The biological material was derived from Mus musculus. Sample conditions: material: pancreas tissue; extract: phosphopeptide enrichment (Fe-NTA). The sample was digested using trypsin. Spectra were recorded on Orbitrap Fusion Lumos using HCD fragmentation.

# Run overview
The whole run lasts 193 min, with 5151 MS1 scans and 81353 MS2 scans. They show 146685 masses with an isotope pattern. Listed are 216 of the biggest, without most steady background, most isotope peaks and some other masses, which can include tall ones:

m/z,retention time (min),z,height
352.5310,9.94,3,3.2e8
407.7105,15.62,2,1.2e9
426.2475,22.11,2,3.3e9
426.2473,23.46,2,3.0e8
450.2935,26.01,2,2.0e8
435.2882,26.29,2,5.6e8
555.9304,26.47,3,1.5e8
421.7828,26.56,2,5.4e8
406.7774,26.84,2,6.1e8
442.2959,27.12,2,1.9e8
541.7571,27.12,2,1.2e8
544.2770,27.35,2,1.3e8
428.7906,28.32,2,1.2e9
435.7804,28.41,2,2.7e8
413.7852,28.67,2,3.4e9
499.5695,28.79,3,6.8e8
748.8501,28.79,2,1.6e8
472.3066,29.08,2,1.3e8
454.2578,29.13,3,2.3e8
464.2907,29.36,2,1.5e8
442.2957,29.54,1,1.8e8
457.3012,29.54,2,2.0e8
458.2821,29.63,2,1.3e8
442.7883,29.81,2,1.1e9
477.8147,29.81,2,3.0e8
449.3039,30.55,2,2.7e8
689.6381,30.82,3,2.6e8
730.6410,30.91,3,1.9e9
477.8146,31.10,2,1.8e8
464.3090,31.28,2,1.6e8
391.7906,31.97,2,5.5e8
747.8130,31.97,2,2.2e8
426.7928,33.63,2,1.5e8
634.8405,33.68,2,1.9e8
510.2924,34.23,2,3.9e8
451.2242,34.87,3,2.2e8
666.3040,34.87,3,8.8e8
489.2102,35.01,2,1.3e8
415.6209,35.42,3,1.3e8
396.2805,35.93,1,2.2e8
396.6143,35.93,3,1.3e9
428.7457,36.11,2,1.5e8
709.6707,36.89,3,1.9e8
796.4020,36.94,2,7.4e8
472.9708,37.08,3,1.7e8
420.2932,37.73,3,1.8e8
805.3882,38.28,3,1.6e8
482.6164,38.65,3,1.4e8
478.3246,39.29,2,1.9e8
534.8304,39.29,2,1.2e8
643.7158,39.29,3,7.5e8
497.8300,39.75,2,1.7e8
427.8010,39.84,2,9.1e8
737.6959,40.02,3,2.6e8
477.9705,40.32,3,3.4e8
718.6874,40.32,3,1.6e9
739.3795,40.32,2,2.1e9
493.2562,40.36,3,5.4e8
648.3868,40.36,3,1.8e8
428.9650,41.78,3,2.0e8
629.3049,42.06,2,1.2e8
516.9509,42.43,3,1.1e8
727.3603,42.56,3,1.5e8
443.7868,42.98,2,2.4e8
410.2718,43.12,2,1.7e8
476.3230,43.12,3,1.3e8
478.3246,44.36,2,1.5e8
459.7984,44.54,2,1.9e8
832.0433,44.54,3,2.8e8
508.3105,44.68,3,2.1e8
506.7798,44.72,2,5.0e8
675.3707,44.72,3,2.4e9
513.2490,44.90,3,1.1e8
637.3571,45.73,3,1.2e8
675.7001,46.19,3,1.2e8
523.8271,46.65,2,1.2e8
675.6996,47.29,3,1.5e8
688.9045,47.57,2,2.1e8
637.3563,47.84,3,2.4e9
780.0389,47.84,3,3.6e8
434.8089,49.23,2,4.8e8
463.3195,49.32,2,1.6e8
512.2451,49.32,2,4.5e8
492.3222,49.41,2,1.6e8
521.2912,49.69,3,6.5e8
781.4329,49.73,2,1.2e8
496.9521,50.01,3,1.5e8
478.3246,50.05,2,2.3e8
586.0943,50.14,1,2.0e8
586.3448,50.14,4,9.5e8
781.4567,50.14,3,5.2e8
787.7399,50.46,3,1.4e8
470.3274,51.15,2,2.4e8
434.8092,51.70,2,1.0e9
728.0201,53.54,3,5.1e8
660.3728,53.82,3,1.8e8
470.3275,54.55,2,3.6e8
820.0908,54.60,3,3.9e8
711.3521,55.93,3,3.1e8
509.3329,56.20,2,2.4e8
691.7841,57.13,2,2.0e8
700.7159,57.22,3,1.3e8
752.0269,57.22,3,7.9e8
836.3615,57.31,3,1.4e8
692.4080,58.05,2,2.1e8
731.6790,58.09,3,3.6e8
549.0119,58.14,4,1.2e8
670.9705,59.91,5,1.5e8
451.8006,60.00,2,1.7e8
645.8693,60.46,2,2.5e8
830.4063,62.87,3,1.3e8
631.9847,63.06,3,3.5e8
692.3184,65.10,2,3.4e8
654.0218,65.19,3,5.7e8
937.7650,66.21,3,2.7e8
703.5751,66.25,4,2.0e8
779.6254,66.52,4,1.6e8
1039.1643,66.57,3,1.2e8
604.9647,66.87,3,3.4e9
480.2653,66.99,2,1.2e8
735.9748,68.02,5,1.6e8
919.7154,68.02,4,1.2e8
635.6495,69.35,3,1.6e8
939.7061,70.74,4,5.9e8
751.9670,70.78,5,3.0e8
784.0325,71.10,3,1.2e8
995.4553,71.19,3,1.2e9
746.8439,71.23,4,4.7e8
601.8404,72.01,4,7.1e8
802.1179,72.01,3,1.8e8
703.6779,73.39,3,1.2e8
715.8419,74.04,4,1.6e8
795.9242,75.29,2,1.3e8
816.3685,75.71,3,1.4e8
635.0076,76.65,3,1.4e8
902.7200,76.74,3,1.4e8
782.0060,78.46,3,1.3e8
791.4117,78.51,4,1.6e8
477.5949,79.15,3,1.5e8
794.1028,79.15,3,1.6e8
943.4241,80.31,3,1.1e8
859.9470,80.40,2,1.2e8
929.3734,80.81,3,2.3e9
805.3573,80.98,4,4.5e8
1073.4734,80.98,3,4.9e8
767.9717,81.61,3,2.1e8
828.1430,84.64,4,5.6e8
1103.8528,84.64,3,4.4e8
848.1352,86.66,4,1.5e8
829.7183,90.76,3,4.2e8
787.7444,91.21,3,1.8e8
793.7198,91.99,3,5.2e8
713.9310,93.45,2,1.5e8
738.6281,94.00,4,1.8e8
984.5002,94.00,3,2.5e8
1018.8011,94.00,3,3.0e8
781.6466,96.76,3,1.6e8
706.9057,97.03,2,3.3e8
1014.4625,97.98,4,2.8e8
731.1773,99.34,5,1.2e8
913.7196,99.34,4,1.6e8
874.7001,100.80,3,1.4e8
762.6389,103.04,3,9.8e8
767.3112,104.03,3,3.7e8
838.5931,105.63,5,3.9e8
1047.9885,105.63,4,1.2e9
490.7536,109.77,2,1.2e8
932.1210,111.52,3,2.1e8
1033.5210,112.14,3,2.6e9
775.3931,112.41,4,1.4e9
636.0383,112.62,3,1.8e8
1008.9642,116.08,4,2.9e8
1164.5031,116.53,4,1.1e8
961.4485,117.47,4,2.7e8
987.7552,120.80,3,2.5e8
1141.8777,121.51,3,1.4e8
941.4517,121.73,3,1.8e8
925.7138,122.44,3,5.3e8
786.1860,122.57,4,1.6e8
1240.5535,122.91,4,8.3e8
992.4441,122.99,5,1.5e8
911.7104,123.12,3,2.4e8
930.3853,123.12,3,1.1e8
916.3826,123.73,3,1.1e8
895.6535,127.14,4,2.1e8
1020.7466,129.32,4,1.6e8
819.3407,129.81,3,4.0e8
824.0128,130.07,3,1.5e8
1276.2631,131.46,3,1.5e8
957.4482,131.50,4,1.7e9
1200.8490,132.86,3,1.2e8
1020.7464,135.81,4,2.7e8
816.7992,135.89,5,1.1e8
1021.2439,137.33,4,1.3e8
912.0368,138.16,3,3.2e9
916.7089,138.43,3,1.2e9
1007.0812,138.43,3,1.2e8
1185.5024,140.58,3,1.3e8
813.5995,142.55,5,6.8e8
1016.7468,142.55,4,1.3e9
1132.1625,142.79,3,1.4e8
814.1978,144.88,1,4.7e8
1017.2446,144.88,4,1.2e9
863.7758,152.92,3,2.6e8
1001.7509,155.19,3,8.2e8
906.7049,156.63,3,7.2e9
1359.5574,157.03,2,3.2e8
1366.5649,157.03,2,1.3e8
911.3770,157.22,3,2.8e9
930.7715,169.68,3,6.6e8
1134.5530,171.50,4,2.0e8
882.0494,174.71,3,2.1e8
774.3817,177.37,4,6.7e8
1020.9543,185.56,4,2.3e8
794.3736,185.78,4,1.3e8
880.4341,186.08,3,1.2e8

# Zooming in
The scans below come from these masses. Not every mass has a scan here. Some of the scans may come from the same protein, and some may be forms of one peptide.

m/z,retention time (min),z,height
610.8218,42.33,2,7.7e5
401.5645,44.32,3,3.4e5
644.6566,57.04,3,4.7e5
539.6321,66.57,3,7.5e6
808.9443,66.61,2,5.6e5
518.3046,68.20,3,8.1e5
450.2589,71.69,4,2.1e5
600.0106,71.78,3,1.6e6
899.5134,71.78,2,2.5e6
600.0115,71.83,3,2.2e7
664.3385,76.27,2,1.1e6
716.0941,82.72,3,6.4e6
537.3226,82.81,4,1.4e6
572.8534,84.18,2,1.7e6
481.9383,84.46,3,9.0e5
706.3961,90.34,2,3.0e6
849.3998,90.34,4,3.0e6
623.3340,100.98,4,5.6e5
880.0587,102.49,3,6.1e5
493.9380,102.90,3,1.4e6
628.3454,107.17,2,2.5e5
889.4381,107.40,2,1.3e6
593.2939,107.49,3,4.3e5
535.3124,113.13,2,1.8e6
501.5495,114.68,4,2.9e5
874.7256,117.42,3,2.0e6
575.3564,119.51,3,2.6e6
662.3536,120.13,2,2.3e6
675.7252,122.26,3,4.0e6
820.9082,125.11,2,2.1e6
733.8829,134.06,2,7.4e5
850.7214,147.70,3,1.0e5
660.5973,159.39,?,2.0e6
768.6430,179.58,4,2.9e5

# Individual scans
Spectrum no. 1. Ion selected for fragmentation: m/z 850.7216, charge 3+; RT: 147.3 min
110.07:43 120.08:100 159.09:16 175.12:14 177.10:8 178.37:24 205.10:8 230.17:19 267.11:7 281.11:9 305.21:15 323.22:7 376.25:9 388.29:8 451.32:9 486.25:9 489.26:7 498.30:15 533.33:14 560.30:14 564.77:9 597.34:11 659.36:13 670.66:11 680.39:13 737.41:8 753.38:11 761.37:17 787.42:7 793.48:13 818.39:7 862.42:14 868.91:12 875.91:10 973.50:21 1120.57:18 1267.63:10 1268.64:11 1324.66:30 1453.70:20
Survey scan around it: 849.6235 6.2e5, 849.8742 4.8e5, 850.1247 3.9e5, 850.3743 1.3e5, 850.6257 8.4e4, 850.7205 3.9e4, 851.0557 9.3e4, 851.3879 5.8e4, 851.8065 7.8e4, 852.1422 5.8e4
Likeliest peptide: (tmtpro)-AS(ph)DSNTHEGFFWQGLWQR (prob. 80%); or (tmtpro)-ASDS(ph)NTHEGFFWQGLWQR (prob. 15%)
The doubt is over which residue is modified.
Protein: F-box only protein 6 (Fbxo6, Q9QZN4)
Labelled peaks under the best match:
120.08  immonium F
110.07  immonium H
1324.66  y_10
973.50  y_7
1453.70  y_11
1120.57  y_8
761.37  b_5-H3PO4
159.09  immonium W
305.21  cleaved tag
560.30  b_3-H3PO4
175.12  y_1
862.42  b_6-H3PO4
659.36  y_5
1268.64  y_9 isotope
1267.63  y_9
376.25  b_1
564.77  b_8-H3PO4 2+
205.10  internal GF
177.10  internal GF-CO
787.42  y_6
489.26  y_3
267.11  internal HE

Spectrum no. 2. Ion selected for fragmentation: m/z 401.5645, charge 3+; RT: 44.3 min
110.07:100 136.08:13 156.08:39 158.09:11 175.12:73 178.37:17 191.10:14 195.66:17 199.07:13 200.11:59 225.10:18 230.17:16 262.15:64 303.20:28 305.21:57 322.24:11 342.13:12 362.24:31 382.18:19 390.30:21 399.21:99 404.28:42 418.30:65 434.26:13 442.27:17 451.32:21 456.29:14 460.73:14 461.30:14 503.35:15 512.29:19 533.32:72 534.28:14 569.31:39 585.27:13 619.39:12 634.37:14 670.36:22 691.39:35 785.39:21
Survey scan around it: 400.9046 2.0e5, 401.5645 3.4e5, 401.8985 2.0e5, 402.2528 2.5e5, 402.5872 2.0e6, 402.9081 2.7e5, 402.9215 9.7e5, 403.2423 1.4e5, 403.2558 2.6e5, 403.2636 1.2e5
Likeliest peptide: (tmtpro)-IDTGIHSR (prob. 99%)
Protein: Carboxypeptidase A1 (Cpa1, Q7TPZ8) (or a close relative)
Labelled peaks:
110.07  immonium H
399.21  y_3
175.12  y_1
533.32  b_2
418.30  b_1
262.15  y_2
200.11  y_3 2+
305.21  cleaved tag
569.31  y_5
691.39  b_4
670.36  y_6
785.39  y_7
390.30  a_1
382.18  y_3-NH3
512.29  y_4
225.10  internal HS
191.10  y_3-H2O 2+
634.37  b_3
158.09  y_1-NH3

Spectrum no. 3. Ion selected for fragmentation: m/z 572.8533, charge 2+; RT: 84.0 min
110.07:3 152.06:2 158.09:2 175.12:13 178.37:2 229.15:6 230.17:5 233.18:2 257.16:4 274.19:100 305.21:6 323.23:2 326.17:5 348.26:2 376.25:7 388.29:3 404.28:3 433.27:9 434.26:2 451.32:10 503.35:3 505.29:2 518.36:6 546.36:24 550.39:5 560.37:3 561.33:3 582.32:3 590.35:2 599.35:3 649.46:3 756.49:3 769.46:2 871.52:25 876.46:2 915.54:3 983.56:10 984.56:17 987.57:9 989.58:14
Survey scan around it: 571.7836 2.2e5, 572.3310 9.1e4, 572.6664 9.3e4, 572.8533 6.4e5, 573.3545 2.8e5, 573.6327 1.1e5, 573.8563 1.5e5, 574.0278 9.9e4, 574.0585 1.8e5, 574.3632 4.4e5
Likeliest peptide: (tmtpro)-AGLPIDVR (prob. 99%)
Protein: Carboxypeptidase A1 (Cpa1, Q7TPZ8)
Labelled peaks:
274.19  y_2
871.52  b_6
546.36  b_3
175.12  y_1
433.27  b_2
376.25  b_1
305.21  cleaved tag
518.36  a_3
326.17  internal PID
257.16  y_2-NH3
599.35  y_5
582.32  y_5-NH3
756.49  b_5
769.46  y_7
158.09  y_1-NH3
348.26  a_1

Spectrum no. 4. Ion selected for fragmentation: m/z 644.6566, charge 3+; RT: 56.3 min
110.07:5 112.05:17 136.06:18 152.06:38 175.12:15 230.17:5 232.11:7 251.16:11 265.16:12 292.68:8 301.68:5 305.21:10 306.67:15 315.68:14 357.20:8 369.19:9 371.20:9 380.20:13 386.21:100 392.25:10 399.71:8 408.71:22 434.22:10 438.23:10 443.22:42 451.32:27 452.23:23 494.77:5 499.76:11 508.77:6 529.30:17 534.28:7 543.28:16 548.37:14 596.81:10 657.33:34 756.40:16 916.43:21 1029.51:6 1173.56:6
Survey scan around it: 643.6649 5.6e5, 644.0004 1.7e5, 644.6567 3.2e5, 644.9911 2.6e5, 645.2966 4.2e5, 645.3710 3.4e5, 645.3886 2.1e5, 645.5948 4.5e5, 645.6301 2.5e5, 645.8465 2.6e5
Likeliest peptide: (tmtpro)-SHTEGSLC(cam)VGVDPNR (prob. 99%)
Protein: Carboxypeptidase A1 (Cpa1, Q7TPZ8)
Labelled peaks:
386.21  y_3
443.22  b_6-H2O 2+
657.33  y_6
452.23  b_6 2+
408.71  b_5 2+
916.43  y_8
529.30  b_2
756.40  y_7
175.12  y_1
306.67  b_3-H2O 2+
315.68  b_3 2+
380.20  b_4 2+
265.16  b_2 2+
499.76  b_7-H2O 2+
392.25  b_1
305.21  cleaved tag
369.19  y_3-NH3
371.20  b_4-H2O 2+
399.71  b_5-H2O 2+
1173.56  y_11
508.77  b_7 2+
1029.51  y_9
110.07  immonium H

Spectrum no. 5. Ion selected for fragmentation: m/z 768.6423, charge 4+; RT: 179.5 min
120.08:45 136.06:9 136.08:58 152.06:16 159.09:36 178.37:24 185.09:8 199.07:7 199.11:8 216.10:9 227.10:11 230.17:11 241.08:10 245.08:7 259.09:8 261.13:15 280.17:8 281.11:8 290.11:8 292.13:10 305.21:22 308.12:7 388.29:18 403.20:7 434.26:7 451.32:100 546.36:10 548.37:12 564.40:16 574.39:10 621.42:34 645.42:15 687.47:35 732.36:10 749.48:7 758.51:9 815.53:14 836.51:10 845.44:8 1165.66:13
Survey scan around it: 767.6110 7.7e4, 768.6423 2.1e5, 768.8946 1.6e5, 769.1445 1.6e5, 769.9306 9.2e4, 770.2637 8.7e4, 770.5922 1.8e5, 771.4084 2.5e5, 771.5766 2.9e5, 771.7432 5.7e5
Likeliest peptide: YGSIIDTIYQASGSTIDWTYSQGIK(tmtpro) (prob. 90%)
Protein: Carboxypeptidase A1 (Cpa1, Q7TPZ8)
Labelled peaks:
451.32  y_1
136.08  immonium Y
159.09  immonium W
621.42  y_3
305.21  cleaved tag
564.40  y_2
836.51  y_5
292.13  internal YQ
732.36  b_7-H2O
216.10  internal SQ
845.44  b_8-H2O
290.11  b_3-H2O
308.12  b_3
403.20  b_4-H2O
749.48  y_4

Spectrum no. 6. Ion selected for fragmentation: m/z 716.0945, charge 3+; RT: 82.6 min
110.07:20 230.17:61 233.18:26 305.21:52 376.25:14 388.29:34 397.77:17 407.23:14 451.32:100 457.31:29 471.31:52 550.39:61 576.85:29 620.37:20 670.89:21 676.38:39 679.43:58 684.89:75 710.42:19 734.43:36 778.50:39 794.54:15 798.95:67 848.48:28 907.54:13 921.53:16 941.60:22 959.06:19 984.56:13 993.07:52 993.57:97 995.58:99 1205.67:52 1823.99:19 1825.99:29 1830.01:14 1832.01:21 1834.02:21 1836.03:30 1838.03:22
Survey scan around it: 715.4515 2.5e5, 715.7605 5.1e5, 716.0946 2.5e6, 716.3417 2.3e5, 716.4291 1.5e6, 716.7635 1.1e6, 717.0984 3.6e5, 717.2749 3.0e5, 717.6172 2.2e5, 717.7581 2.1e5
Likeliest peptide: (tmtpro)-GK(tmtpro)FPNSEVEVK(tmtpro) (prob. 99%)
Protein: Carboxypeptidase A1 (Cpa1, Q7TPZ8)
Labelled peaks:
451.32  y_1
684.89  b_7 2+
798.95  b_9 2+
550.39  y_2
679.43  y_3
305.21  cleaved tag
1205.67  y_8
471.31  b_3 2+
778.50  y_4
676.38  b_7-NH3 2+
734.43  b_8 2+
576.85  b_5 2+
848.48  b_10 2+
941.60  b_3
620.37  b_6 2+
710.42  p-NH3 3+
397.77  b_2 2+
794.54  b_2
907.54  y_5

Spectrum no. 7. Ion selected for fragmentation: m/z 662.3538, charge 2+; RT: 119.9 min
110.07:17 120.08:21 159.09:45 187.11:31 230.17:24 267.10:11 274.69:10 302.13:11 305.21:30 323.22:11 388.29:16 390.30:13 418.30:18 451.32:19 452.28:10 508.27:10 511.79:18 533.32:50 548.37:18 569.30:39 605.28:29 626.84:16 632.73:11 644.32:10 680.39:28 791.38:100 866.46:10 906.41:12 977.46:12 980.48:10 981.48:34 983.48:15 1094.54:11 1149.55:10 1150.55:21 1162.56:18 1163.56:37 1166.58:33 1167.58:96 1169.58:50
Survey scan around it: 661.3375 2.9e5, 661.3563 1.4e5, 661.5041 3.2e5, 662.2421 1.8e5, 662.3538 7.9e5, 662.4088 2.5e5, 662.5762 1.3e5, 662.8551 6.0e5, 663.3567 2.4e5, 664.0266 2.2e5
Likeliest peptide: (tmtpro)-LDFWRDPA (prob. 99%)
Protein: Carboxypeptidase A1 (Cpa1, Q7TPZ8)
Labelled peaks:
791.38  y_6
533.32  b_2
159.09  immonium W
569.30  b_6 2+
187.11  y_2
305.21  cleaved tag
605.28  internal DFWR
680.39  b_3
120.08  immonium F
511.79  b_5 2+
418.30  b_1
390.30  a_1
906.41  y_7
302.13  y_3
644.32  y_5

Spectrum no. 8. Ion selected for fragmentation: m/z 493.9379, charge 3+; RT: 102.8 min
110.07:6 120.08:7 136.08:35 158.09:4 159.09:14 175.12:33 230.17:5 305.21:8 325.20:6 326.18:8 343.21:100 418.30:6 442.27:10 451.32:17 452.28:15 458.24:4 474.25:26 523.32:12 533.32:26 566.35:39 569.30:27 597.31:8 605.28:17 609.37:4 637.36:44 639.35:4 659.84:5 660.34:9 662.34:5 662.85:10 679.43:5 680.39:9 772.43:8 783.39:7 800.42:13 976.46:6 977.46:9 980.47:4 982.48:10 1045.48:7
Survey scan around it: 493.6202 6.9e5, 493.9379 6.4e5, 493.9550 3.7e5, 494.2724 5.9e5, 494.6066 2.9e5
Against scan 7, the neutral mass is about 156.10 Da heavier. Shared peaks include that scan's b_1, b_2, b_3 and b_6 2+. Moved by the same mass: that scan's y_2 to 343.21 (y_3 here), y_3 to 458.24 (y_4 here).
Likeliest peptide: (tmtpro)-LDFWRDPAR (prob. 99%)
Protein: Carboxypeptidase A1 (Cpa1, Q7TPZ8)
Labelled peaks:
343.21  y_3
175.12  y_1
569.30  b_6 2+
533.32  b_2
474.25  y_7 2+
605.28  internal DFWR
159.09  immonium W
680.39  b_3
305.21  cleaved tag
597.31  y_5-NH3
326.18  y_3-NH3
120.08  immonium F
783.39  y_6-NH3
1045.48  y_8-NH3
325.20  y_3-H2O
418.30  b_1
458.24  y_4
158.09  y_1-NH3

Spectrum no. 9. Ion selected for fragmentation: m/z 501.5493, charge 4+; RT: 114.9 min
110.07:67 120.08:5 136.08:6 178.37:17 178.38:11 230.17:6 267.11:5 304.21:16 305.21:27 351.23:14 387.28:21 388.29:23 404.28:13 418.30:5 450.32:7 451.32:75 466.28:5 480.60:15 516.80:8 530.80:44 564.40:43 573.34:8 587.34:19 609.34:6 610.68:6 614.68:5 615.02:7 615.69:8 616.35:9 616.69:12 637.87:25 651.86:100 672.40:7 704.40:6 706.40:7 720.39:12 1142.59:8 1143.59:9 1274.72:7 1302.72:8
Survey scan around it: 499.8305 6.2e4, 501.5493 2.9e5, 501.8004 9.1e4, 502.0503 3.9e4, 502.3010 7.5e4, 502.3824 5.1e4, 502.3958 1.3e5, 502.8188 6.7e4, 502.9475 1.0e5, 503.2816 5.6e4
Likeliest peptide: (tmtpro)-VRELEELEHLK(tmtpro) (prob. 99%)
Protein: Carboxypeptidase A1 (Cpa1, Q7TPZ8)
Labelled peaks:
651.86  b_8 2+
451.32  y_1
110.07  immonium H
530.80  b_6 2+
564.40  y_2
305.21  cleaved tag
587.34  b_7 2+
480.60  b_9 3+
351.23  y_3 2+
404.28  b_1
720.39  b_9 2+
1302.72  b_8
1274.72  a_8
672.40  b_3-NH3
267.11  internal EH
466.28  b_5 2+

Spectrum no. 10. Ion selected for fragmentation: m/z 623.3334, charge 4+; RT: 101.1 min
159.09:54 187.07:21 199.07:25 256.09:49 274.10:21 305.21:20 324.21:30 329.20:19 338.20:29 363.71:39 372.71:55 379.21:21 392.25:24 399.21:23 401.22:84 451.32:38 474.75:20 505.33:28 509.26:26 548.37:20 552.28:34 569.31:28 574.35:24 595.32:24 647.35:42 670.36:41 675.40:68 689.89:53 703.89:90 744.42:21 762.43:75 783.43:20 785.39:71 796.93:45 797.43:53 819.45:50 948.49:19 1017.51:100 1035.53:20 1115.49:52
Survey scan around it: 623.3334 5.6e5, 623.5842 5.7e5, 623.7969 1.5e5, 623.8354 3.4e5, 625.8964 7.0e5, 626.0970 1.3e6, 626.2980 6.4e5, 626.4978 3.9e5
Relative to scan 2, the neutral mass is about 1287.63 Da heavier. The peaks in common include that scan's y_3, y_5, y_6 and y_7.
Likeliest peptide: (tmtpro)-FSTGGTNRPAIWIDTGIHSR (prob. 90%)
Protein: Carboxypeptidase A1 (Cpa1, Q7TPZ8)
Labelled peaks:
703.89  b_11 2+
785.39  y_7
159.09  immonium W
797.43  b_12 2+ isotope
256.09  internal DTG-H2O
796.93  b_12 2+
647.35  b_10 2+
670.36  y_6
569.31  y_5
399.21  y_3
274.10  internal DTG
305.21  cleaved tag

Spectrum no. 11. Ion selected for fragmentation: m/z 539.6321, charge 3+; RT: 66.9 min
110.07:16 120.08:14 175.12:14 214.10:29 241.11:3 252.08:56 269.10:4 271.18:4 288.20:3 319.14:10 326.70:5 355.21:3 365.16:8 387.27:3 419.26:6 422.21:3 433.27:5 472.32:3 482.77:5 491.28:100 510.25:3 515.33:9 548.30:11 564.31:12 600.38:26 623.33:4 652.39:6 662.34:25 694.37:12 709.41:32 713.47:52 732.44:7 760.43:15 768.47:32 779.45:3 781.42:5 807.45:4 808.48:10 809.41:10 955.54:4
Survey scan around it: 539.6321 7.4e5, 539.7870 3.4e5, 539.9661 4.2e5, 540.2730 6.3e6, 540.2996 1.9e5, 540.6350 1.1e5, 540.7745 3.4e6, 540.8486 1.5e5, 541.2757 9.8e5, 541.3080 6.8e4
Likeliest peptide: (tmtpro)-NENFVGHQVLR (prob. 99%)
Protein: Carboxypeptidase A1 (Cpa1, Q7TPZ8)
Labelled peaks:
709.41  y_6
662.34  b_3
110.07  immonium H
120.08  immonium F
175.12  y_1
548.30  b_2
809.41  b_4
808.48  y_7
515.33  y_4
652.39  y_5
419.26  b_1
781.42  a_4
326.70  y_5 2+
271.18  y_2-NH3
955.54  y_8
387.27  y_3
355.21  y_6 2+
422.21  internal VGHQ
288.20  y_2

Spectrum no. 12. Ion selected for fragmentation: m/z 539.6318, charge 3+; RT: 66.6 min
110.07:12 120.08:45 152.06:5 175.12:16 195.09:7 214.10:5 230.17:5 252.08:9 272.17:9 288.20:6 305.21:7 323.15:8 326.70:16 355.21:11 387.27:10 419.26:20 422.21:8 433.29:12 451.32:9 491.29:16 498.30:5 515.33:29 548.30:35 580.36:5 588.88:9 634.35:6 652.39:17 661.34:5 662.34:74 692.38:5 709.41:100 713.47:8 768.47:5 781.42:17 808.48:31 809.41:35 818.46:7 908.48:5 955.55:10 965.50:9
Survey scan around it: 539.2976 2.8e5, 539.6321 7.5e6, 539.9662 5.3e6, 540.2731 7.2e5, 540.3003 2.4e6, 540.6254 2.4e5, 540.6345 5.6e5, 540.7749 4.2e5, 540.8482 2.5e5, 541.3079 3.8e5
Same precursor as scan 11 and at about the same time. Recurring here: that scan's y_3, y_4, y_5, y_5 2+, y_6, y_6 2+, y_7 and y_8.
Likeliest peptide: (tmtpro)-NENFVGHQVLR (prob. 99%)
Protein: Carboxypeptidase A1 (Cpa1, Q7TPZ8)
Labelled peaks:
709.41  y_6
662.34  b_3
120.08  immonium F
548.30  b_2
809.41  b_4
808.48  y_7
515.33  y_4
419.26  b_1
781.42  a_4
652.39  y_5
175.12  y_1
326.70  y_5 2+
110.07  immonium H
355.21  y_6 2+
387.27  y_3
955.55  y_8
965.50  b_6
323.15  internal GHQ
422.21  internal VGHQ
195.09  internal GH
305.21  cleaved tag
634.35  a_3
288.20  y_2
908.48  b_5
692.38  y_6-NH3
498.30  y_4-NH3

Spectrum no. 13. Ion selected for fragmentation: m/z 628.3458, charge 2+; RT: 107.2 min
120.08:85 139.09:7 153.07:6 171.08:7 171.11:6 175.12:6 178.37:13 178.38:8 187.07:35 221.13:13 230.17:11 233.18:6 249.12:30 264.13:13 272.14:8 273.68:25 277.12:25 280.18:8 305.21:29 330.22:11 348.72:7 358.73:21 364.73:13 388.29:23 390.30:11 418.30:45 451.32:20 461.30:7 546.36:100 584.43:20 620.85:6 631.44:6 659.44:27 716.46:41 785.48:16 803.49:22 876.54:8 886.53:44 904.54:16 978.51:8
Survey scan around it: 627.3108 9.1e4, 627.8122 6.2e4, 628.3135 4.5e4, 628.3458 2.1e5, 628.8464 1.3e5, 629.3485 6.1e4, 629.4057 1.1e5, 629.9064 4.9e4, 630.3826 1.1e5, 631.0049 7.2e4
Likeliest peptide: (tmtpro)-IQIGSTFEG (prob. 99%)
Protein: Carboxypeptidase A1 (Cpa1, Q7TPZ8)
Labelled peaks:
546.36  b_2
120.08  immonium F
418.30  b_1
886.53  b_6-H2O
716.46  b_4
187.07  y_2-H2O
249.12  internal TF
305.21  cleaved tag
659.44  b_3
277.12  internal FE
803.49  b_5
785.48  b_5-H2O
904.54  b_6
221.13  internal TF-CO
390.30  a_1
876.54  a_6
631.44  a_3
171.11  internal IG

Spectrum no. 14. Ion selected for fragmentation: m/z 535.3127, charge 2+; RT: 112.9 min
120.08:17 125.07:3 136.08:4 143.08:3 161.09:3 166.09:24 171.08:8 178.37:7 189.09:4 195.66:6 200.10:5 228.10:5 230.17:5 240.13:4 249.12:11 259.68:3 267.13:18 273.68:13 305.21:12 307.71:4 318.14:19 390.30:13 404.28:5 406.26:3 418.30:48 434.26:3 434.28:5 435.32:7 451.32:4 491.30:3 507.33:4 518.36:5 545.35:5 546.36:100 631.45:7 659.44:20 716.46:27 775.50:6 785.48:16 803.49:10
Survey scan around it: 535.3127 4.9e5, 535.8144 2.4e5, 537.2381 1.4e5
Against scan 13, the neutral mass is about 186.07 Da lighter. The peaks in common include that scan's b_1, b_2, b_3, b_4 and b_5.
Likeliest peptide: (tmtpro)-IQIGSTF (prob. 99%)
Protein: Carboxypeptidase A1 (Cpa1, Q7TPZ8)
Labelled peaks:
546.36  b_2
418.30  b_1
716.46  b_4
166.09  y_1
659.44  b_3
267.13  y_2
120.08  immonium F
785.48  b_5-H2O
390.30  a_1
305.21  cleaved tag
249.12  y_2-H2O
803.49  b_5
171.08  internal ST-H2O
631.45  a_3
775.50  a_5
518.36  a_2
189.09  internal ST
161.09  internal ST-CO

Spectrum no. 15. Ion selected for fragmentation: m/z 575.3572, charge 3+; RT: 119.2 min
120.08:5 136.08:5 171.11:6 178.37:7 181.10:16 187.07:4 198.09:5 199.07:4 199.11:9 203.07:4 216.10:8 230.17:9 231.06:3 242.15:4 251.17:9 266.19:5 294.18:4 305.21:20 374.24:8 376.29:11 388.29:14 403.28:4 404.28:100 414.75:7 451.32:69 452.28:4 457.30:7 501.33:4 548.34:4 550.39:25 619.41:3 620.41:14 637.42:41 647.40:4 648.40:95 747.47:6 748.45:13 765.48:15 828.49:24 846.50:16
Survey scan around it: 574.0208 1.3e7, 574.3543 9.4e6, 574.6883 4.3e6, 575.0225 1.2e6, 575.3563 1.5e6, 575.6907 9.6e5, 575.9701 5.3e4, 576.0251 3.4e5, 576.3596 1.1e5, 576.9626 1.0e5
Likeliest peptide: (tmtpro)-VPFPTIQSVK(tmtpro) (prob. 99%)
Protein: Carboxypeptidase A1 (Cpa1, Q7TPZ8)
Labelled peaks:
404.28  b_1
648.40  b_3
451.32  y_1
637.42  y_3
550.39  y_2
828.49  b_5-H2O
305.21  cleaved tag
846.50  b_5
181.10  internal PT-H2O
765.48  y_4
620.41  a_3
748.45  y_4-NH3
376.29  a_1
199.11  internal PT
216.10  internal QS
374.24  y_4-H2O 2+
747.47  y_4-H2O
171.11  internal PT-CO
198.09  internal QS-H2O
120.08  immonium F
501.33  b_2
242.15  internal IQ
619.41  y_3-H2O

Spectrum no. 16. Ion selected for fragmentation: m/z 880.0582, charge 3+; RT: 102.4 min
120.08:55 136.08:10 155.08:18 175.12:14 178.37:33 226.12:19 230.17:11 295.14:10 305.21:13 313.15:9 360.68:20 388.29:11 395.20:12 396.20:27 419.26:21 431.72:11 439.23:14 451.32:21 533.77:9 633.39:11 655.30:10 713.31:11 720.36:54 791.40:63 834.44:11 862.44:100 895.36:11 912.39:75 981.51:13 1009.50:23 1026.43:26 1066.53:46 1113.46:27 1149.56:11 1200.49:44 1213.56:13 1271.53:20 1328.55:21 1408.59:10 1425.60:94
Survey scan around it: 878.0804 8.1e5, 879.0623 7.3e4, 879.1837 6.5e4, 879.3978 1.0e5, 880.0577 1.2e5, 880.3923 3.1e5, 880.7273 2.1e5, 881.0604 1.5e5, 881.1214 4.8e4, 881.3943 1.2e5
Likeliest peptide: (tmtpro)-NWDAAFGM(ox)PGASSNPC(cam)SETYR (prob. 99%)
Protein: Carboxypeptidase A1 (Cpa1, Q7TPZ8)
Labelled peaks:
862.44  b_5
1425.60  y_13
912.39  y_7
791.40  b_4
120.08  immonium F
720.36  b_3
1066.53  b_7
1200.49  y_10
1113.46  y_9
1026.43  y_8
1009.50  b_6
419.26  b_1
1328.55  y_12
1271.53  y_11
226.12  internal PGA
155.08  internal PG
175.12  y_1
439.23  y_3
981.51  a_6
305.21  cleaved tag
1213.56  b_8
713.31  y_13 2+
834.44  a_5
1149.56  b_8-CH4SO
895.36  y_7-NH3
655.30  y_5
136.08  immonium Y
1408.59  y_13-NH3
313.15  internal PGAS

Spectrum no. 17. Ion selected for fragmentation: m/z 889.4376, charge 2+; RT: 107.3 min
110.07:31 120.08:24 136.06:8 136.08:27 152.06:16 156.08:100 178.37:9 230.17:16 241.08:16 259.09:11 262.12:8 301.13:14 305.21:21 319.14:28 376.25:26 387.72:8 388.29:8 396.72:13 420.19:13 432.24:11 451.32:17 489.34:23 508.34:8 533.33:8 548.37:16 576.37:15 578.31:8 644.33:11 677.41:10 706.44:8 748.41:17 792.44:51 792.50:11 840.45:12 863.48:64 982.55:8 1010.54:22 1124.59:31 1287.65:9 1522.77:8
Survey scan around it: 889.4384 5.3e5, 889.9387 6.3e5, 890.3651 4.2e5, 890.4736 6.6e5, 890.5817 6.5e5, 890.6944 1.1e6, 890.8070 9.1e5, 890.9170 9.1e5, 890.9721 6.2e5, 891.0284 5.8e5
Likeliest peptide: (tmtpro)-ALSTDAFNYATYH (prob. 99%)
Protein: Carboxypeptidase A1 (Cpa1, Q7TPZ8)
Labelled peaks:
156.08  y_1
863.48  b_6
792.44  b_5
110.07  immonium H
1124.59  b_8
319.14  y_2
136.08  immonium Y
376.25  b_1
120.08  immonium F
489.34  b_2
1010.54  b_7
305.21  cleaved tag
548.37  a_3
576.37  b_3
301.13  y_2-H2O
420.19  y_3
677.41  b_4
1287.65  b_9
982.55  a_7
262.12  internal FN

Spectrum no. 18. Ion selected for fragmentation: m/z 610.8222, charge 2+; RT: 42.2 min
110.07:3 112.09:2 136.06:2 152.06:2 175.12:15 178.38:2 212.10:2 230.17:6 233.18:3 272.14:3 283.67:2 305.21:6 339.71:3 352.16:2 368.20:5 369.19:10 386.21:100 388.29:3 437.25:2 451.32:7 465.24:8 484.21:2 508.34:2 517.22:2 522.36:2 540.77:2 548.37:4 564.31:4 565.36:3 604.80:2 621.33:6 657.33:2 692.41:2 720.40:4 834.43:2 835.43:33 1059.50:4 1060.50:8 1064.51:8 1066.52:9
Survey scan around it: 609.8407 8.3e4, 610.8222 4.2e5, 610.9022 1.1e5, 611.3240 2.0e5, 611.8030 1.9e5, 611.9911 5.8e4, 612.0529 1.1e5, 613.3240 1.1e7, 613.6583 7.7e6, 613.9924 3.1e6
Compared with scan 4, this peptide measures about 711.32 Da lighter. The peaks in common include that scan's y_1, y_3 and y_6.
Likeliest peptide: (tmtpro)-C(cam)VGVDPNR (prob. 99%)
Protein: Carboxypeptidase A1 (Cpa1, Q7TPZ8) (or a close relative)
Labelled peaks:
386.21  y_3
835.43  b_5
175.12  y_1
369.19  y_3-NH3
465.24  b_1
621.33  b_3
305.21  cleaved tag
368.20  y_3-H2O
720.40  b_4
564.31  b_2
272.14  y_2-NH3
212.10  internal PN
692.41  a_4
437.25  a_1
657.33  y_6
112.09  immonium R-NH3
484.21  y_4-NH3

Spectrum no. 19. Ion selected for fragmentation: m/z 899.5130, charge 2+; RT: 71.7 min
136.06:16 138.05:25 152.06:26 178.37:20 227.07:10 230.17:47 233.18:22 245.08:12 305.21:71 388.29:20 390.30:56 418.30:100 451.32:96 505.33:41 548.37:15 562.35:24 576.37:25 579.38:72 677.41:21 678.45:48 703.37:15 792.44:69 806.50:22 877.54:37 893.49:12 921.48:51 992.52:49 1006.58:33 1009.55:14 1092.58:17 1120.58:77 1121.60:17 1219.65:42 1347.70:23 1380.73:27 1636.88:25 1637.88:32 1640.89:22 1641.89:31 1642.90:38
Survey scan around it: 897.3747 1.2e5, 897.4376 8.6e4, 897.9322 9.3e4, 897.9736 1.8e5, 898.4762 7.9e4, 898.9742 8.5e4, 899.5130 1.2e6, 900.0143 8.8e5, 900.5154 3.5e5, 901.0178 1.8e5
Likeliest peptide: (tmtpro)-ISATDEAQVQK(tmtpro) (prob. 99%)
Protein: Carboxypeptidase A1 (Cpa1, Q7TPZ8)
Labelled peaks:
418.30  b_1
451.32  y_1
1120.58  b_8
579.38  y_2
305.21  cleaved tag
792.44  b_5
390.30  a_1
921.48  b_6
992.52  b_7
678.45  y_3
1219.65  b_9
505.33  b_2
877.54  y_5
1006.58  y_6
1380.73  y_10
576.37  b_3
562.35  y_2-NH3
1347.70  b_10
806.50  y_4
677.41  b_4
1092.58  a_8
548.37  a_3
245.08  internal DE
893.49  a_6
227.07  internal DE-H2O

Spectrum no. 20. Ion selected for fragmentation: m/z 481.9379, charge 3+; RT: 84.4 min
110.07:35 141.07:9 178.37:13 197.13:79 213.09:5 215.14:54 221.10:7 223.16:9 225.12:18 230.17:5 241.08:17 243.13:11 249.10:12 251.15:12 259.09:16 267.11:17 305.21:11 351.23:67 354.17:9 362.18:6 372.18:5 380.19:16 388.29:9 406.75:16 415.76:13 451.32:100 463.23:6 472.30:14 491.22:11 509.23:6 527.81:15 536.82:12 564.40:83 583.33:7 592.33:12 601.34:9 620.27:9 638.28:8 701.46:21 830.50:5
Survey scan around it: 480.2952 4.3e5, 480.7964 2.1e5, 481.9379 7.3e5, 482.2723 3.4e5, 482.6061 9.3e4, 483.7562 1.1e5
Compared with scan 9, this peptide measures about 559.38 Da lighter. The peaks in common include that scan's y_1, y_2 and y_3 2+.
Likeliest peptide: ELEELEHLK(tmtpro) (prob. 99%)
Protein: Carboxypeptidase A1 (Cpa1, Q7TPZ8)
Labelled peaks:
451.32  y_1
564.40  y_2
351.23  y_3 2+
215.14  a_2
110.07  immonium H
701.46  y_3
225.12  b_2-H2O
241.08  internal EE-H2O
267.11  internal EH
380.19  internal LEH
406.75  y_4-H2O 2+
259.09  internal EE
527.81  y_6-H2O 2+
472.30  y_5 2+
415.76  y_4 2+
536.82  y_6 2+
251.15  internal HL
249.10  internal EH-H2O
592.33  y_7-H2O 2+
243.13  b_2
305.21  cleaved tag
601.34  y_7 2+
223.16  internal HL-CO
354.17  b_3-H2O
362.18  internal LEH-H2O
509.23  internal ELEH
372.18  b_3
830.50  y_4

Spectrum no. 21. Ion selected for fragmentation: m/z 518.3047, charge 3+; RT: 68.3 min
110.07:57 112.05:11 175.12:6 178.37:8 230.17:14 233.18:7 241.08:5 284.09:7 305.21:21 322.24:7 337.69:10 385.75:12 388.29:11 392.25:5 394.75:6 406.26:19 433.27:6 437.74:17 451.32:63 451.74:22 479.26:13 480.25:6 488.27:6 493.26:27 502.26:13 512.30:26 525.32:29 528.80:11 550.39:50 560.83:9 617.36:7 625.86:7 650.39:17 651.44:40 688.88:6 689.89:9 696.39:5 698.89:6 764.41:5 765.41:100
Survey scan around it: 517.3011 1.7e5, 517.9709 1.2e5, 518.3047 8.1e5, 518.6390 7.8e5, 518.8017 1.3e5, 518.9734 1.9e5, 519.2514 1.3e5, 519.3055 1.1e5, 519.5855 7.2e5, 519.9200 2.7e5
Likeliest peptide: (tmtpro)-TIMDHTVK(tmtpro) (prob. 99%)
Protein: Carboxypeptidase A1 (Cpa1, Q7TPZ8)
Labelled peaks:
765.41  b_4
451.32  y_1
110.07  immonium H
550.39  y_2
651.44  y_3
493.26  b_6-H2O 2+
512.30  p-H2O 3+
451.74  b_5 2+
305.21  cleaved tag
406.26  b_1
650.39  b_3
502.26  b_6 2+
385.75  y_4-H2O 2+
394.75  y_4 2+

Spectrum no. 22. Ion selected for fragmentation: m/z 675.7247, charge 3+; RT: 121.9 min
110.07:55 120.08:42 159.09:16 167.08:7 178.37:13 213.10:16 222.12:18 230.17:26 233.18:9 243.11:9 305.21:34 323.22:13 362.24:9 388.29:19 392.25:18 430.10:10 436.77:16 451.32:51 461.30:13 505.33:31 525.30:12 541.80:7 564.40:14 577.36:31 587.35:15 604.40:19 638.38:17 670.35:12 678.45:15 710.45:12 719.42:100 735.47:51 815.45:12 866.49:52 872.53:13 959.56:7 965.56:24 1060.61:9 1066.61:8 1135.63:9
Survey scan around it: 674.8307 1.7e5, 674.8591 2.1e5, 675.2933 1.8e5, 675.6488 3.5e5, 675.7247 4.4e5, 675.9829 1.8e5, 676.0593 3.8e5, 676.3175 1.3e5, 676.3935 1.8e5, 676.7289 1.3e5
Likeliest peptide: (tmtpro)-SIVDFVTSHGNIK(tmtpro) (prob. 99%)
Protein: Carboxypeptidase A1 (Cpa1, Q7TPZ8)
Labelled peaks:
719.42  b_4
110.07  immonium H
866.49  b_5
451.32  y_1
735.47  y_4
120.08  immonium F
305.21  cleaved tag
505.33  b_2
965.56  b_6
604.40  b_3
392.25  b_1
436.77  y_5 2+
678.45  y_3
564.40  y_2
872.53  y_5
1135.63  b_8-H2O
1060.61  y_7
1066.61  b_7
959.56  y_6

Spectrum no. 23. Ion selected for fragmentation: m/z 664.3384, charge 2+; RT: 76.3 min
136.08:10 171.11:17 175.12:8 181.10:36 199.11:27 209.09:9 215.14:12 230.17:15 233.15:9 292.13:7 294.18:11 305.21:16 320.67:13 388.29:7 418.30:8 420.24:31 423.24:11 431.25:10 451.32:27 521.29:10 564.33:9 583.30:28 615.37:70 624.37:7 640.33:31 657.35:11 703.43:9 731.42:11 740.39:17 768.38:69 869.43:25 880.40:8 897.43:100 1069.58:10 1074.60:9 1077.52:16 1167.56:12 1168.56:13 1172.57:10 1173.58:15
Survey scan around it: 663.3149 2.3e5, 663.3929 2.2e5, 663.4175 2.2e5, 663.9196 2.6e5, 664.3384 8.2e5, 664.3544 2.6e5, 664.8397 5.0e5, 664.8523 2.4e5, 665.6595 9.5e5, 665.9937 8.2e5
Likeliest peptide: (tmtpro)-DYGQEPTLT (prob. 99%)
Protein: Carboxypeptidase A1 (Cpa1, Q7TPZ8)
Labelled peaks:
897.43  b_5
768.38  b_4
181.10  internal PT-H2O
640.33  b_3
420.24  b_1
583.30  b_2
199.11  internal PT
869.43  a_5
171.11  internal PT-CO
740.39  a_4
305.21  cleaved tag
1077.52  b_7-H2O
215.14  y_2-H2O
431.25  y_4
136.08  immonium Y
233.15  y_2
880.40  b_5-NH3

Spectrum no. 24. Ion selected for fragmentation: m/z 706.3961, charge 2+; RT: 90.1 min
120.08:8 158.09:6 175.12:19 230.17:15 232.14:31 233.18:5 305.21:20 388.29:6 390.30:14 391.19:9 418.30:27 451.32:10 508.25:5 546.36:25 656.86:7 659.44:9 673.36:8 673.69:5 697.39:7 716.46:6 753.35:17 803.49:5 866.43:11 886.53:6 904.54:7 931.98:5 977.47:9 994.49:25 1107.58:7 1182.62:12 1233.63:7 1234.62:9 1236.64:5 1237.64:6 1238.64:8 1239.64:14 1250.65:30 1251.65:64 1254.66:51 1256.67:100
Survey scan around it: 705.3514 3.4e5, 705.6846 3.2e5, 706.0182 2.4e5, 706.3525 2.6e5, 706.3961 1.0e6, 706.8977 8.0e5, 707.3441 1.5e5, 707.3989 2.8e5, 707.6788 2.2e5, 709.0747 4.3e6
Compared with scan 13, this peptide measures about 156.10 Da heavier. Shared peaks include scan 13's b_1, b_2, b_3, b_4, b_5 and b_6.
Likeliest peptide: (tmtpro)-IQIGSTFEGR (prob. 99%)
Protein: Carboxypeptidase A1 (Cpa1, Q7TPZ8)
Labelled peaks:
232.14  y_2
418.30  b_1
994.49  y_9
546.36  b_2
305.21  cleaved tag
175.12  y_1
753.35  y_7
390.30  a_1
866.43  y_8
659.44  b_3
977.47  y_9-NH3
120.08  immonium F
697.39  p-H2O 2+
904.54  b_6
158.09  y_1-NH3
716.46  b_4
886.53  b_6-H2O
803.49  b_5
508.25  y_4

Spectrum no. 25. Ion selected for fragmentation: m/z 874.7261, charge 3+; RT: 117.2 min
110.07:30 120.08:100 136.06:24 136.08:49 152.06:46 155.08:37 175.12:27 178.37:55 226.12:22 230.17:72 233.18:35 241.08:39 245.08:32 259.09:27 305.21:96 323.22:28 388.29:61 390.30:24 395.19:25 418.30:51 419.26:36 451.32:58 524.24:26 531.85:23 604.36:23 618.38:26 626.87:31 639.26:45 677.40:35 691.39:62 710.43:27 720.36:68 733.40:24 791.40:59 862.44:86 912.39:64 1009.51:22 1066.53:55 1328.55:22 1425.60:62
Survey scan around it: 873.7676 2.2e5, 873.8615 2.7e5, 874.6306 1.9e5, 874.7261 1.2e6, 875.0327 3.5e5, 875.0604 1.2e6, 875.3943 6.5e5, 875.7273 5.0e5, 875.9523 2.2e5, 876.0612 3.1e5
Against scan 16, the neutral mass is about 16.00 Da lighter. Shared peaks include scan 16's b_4, b_5, b_6, b_7, y_1, y_7, y_12 and y_13.
Likeliest peptide: (tmtpro)-NWDAAFGMPGASSNPC(cam)SETYR (prob. 99%)
Protein: Carboxypeptidase A1 (Cpa1, Q7TPZ8)
Labelled peaks:
120.08  immonium F
305.21  cleaved tag
862.44  b_5
720.36  b_3
912.39  y_7
1425.60  y_13
791.40  b_4
1066.53  b_7
136.08  immonium Y
419.26  b_1
175.12  y_1
1328.55  y_12
226.12  internal PGA
1009.51  b_6

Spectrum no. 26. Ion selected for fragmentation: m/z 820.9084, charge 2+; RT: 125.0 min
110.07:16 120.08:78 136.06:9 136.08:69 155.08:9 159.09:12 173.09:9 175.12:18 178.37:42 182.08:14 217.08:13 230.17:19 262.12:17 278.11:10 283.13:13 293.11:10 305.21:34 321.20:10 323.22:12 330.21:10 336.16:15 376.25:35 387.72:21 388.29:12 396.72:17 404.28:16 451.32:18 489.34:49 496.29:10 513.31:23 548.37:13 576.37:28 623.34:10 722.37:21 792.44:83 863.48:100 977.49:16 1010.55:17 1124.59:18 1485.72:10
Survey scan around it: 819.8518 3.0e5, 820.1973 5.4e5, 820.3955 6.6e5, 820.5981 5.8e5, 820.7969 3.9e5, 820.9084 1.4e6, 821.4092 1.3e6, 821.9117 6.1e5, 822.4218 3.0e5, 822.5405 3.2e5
Compared with scan 17, the neutral mass is about 137.06 Da lighter. Shared peaks include that scan's b_1, b_2, b_3, b_5, b_6, b_7 and b_8. Shifted by that mass: that scan's y_2 to 182.08 (y_1 here), y_3 to 283.13 (y_2 here).
Likeliest peptide: (tmtpro)-ALSTDAFNYATY (prob. 99%)
Protein: Carboxypeptidase A1 (Cpa1, Q7TPZ8)
Labelled peaks:
863.48  b_6
792.44  b_5
120.08  immonium F
136.08  immonium Y
489.34  b_2
376.25  b_1
305.21  cleaved tag
576.37  b_3
1124.59  b_8
1010.55  b_7
262.12  internal FN
336.16  y_3-H2O
182.08  y_1
217.08  internal TD
548.37  a_3
283.13  y_2
278.11  internal NY
155.08  internal AT-H2O
173.09  internal AT

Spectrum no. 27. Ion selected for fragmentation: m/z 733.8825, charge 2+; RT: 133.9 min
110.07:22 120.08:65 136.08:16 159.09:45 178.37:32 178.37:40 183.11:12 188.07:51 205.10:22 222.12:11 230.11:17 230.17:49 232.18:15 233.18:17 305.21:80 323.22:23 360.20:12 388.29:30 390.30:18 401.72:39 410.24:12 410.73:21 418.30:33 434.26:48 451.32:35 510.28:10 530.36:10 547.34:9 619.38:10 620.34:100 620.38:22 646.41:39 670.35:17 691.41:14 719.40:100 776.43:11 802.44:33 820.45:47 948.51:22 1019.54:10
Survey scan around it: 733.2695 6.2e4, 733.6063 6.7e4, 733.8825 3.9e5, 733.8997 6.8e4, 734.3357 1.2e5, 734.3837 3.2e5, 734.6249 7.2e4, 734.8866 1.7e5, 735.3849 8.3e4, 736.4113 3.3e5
Likeliest peptide: (tmtpro)-EWVTQASGVW (prob. 99%)
Protein: Carboxypeptidase A1 (Cpa1, Q7TPZ8)
Labelled peaks:
620.34  b_2
719.40  b_3
305.21  cleaved tag
434.26  b_1
820.45  b_4
159.09  immonium W
802.44  b_4-H2O
205.10  y_1
948.51  b_5
691.41  a_3
1019.54  b_6

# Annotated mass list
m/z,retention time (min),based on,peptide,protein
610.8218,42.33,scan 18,(tmtpro)-C(cam)VGVDPNR,Cpa1 (or a close relative)
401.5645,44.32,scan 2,(tmtpro)-IDTGIHSR,Cpa1 (or a close relative)
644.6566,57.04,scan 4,(tmtpro)-SHTEGSLC(cam)VGVDPNR,Cpa1
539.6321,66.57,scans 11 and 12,(tmtpro)-NENFVGHQVLR,Cpa1
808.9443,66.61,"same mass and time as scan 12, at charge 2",(tmtpro)-NENFVGHQVLR,Cpa1
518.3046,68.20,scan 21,(tmtpro)-TIMDHTVK(tmtpro),Cpa1
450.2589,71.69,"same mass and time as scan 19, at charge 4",(tmtpro)-ISATDEAQVQK(tmtpro),Cpa1
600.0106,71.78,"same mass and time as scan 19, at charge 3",(tmtpro)-ISATDEAQVQK(tmtpro),Cpa1
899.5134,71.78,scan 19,(tmtpro)-ISATDEAQVQK(tmtpro),Cpa1
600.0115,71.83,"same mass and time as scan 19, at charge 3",(tmtpro)-ISATDEAQVQK(tmtpro),Cpa1
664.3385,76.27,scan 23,(tmtpro)-DYGQEPTLT,Cpa1
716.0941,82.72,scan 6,(tmtpro)-GK(tmtpro)FPNSEVEVK(tmtpro),Cpa1
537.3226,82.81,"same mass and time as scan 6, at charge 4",(tmtpro)-GK(tmtpro)FPNSEVEVK(tmtpro),Cpa1
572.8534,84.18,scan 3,(tmtpro)-AGLPIDVR,Cpa1
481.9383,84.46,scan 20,ELEELEHLK(tmtpro),Cpa1
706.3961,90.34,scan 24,(tmtpro)-IQIGSTFEGR,Cpa1
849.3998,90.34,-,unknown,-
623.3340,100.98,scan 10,(tmtpro)-FSTGGTNRPAIWIDTGIHSR,Cpa1
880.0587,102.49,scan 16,(tmtpro)-NWDAAFGM(ox)PGASSNPC(cam)SETYR,Cpa1
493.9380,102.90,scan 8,(tmtpro)-LDFWRDPAR,Cpa1
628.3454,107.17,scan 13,(tmtpro)-IQIGSTFEG,Cpa1
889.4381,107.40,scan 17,(tmtpro)-ALSTDAFNYATYH,Cpa1
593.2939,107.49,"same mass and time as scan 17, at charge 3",(tmtpro)-ALSTDAFNYATYH,Cpa1
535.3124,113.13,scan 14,(tmtpro)-IQIGSTF,Cpa1
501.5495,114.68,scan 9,(tmtpro)-VRELEELEHLK(tmtpro),Cpa1
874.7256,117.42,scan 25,(tmtpro)-NWDAAFGMPGASSNPC(cam)SETYR,Cpa1
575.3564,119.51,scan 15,(tmtpro)-VPFPTIQSVK(tmtpro),Cpa1
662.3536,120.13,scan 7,(tmtpro)-LDFWRDPA,Cpa1
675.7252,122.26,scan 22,(tmtpro)-SIVDFVTSHGNIK(tmtpro),Cpa1
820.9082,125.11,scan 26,(tmtpro)-ALSTDAFNYATY,Cpa1
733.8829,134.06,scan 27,(tmtpro)-EWVTQASGVW,Cpa1
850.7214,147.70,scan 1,(tmtpro)-AS(ph)DSNTHEGFFWQGLWQR (site uncertain),Fbxo6
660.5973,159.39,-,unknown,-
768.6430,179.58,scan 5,YGSIIDTIYQASGSTIDWTYSQGIK(tmtpro),Cpa1

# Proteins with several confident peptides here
- Scans 2, 3, 4, 5, 6, 7, 8, 9, 10, 11, 12, 13, 14, 15, 16, 17, 18, 19, 20, 21, 22, 23, 24, 25, 26 and 27: 24 peptides of Carboxypeptidase A1 (Cpa1, Q7TPZ8). These scans cover residues 17-76, 111-123, 146-155, 162-191, 199-207, 241-300, 350-374 and 409-416 of its 419 residues. 2 of the peptides could also come from a close relative.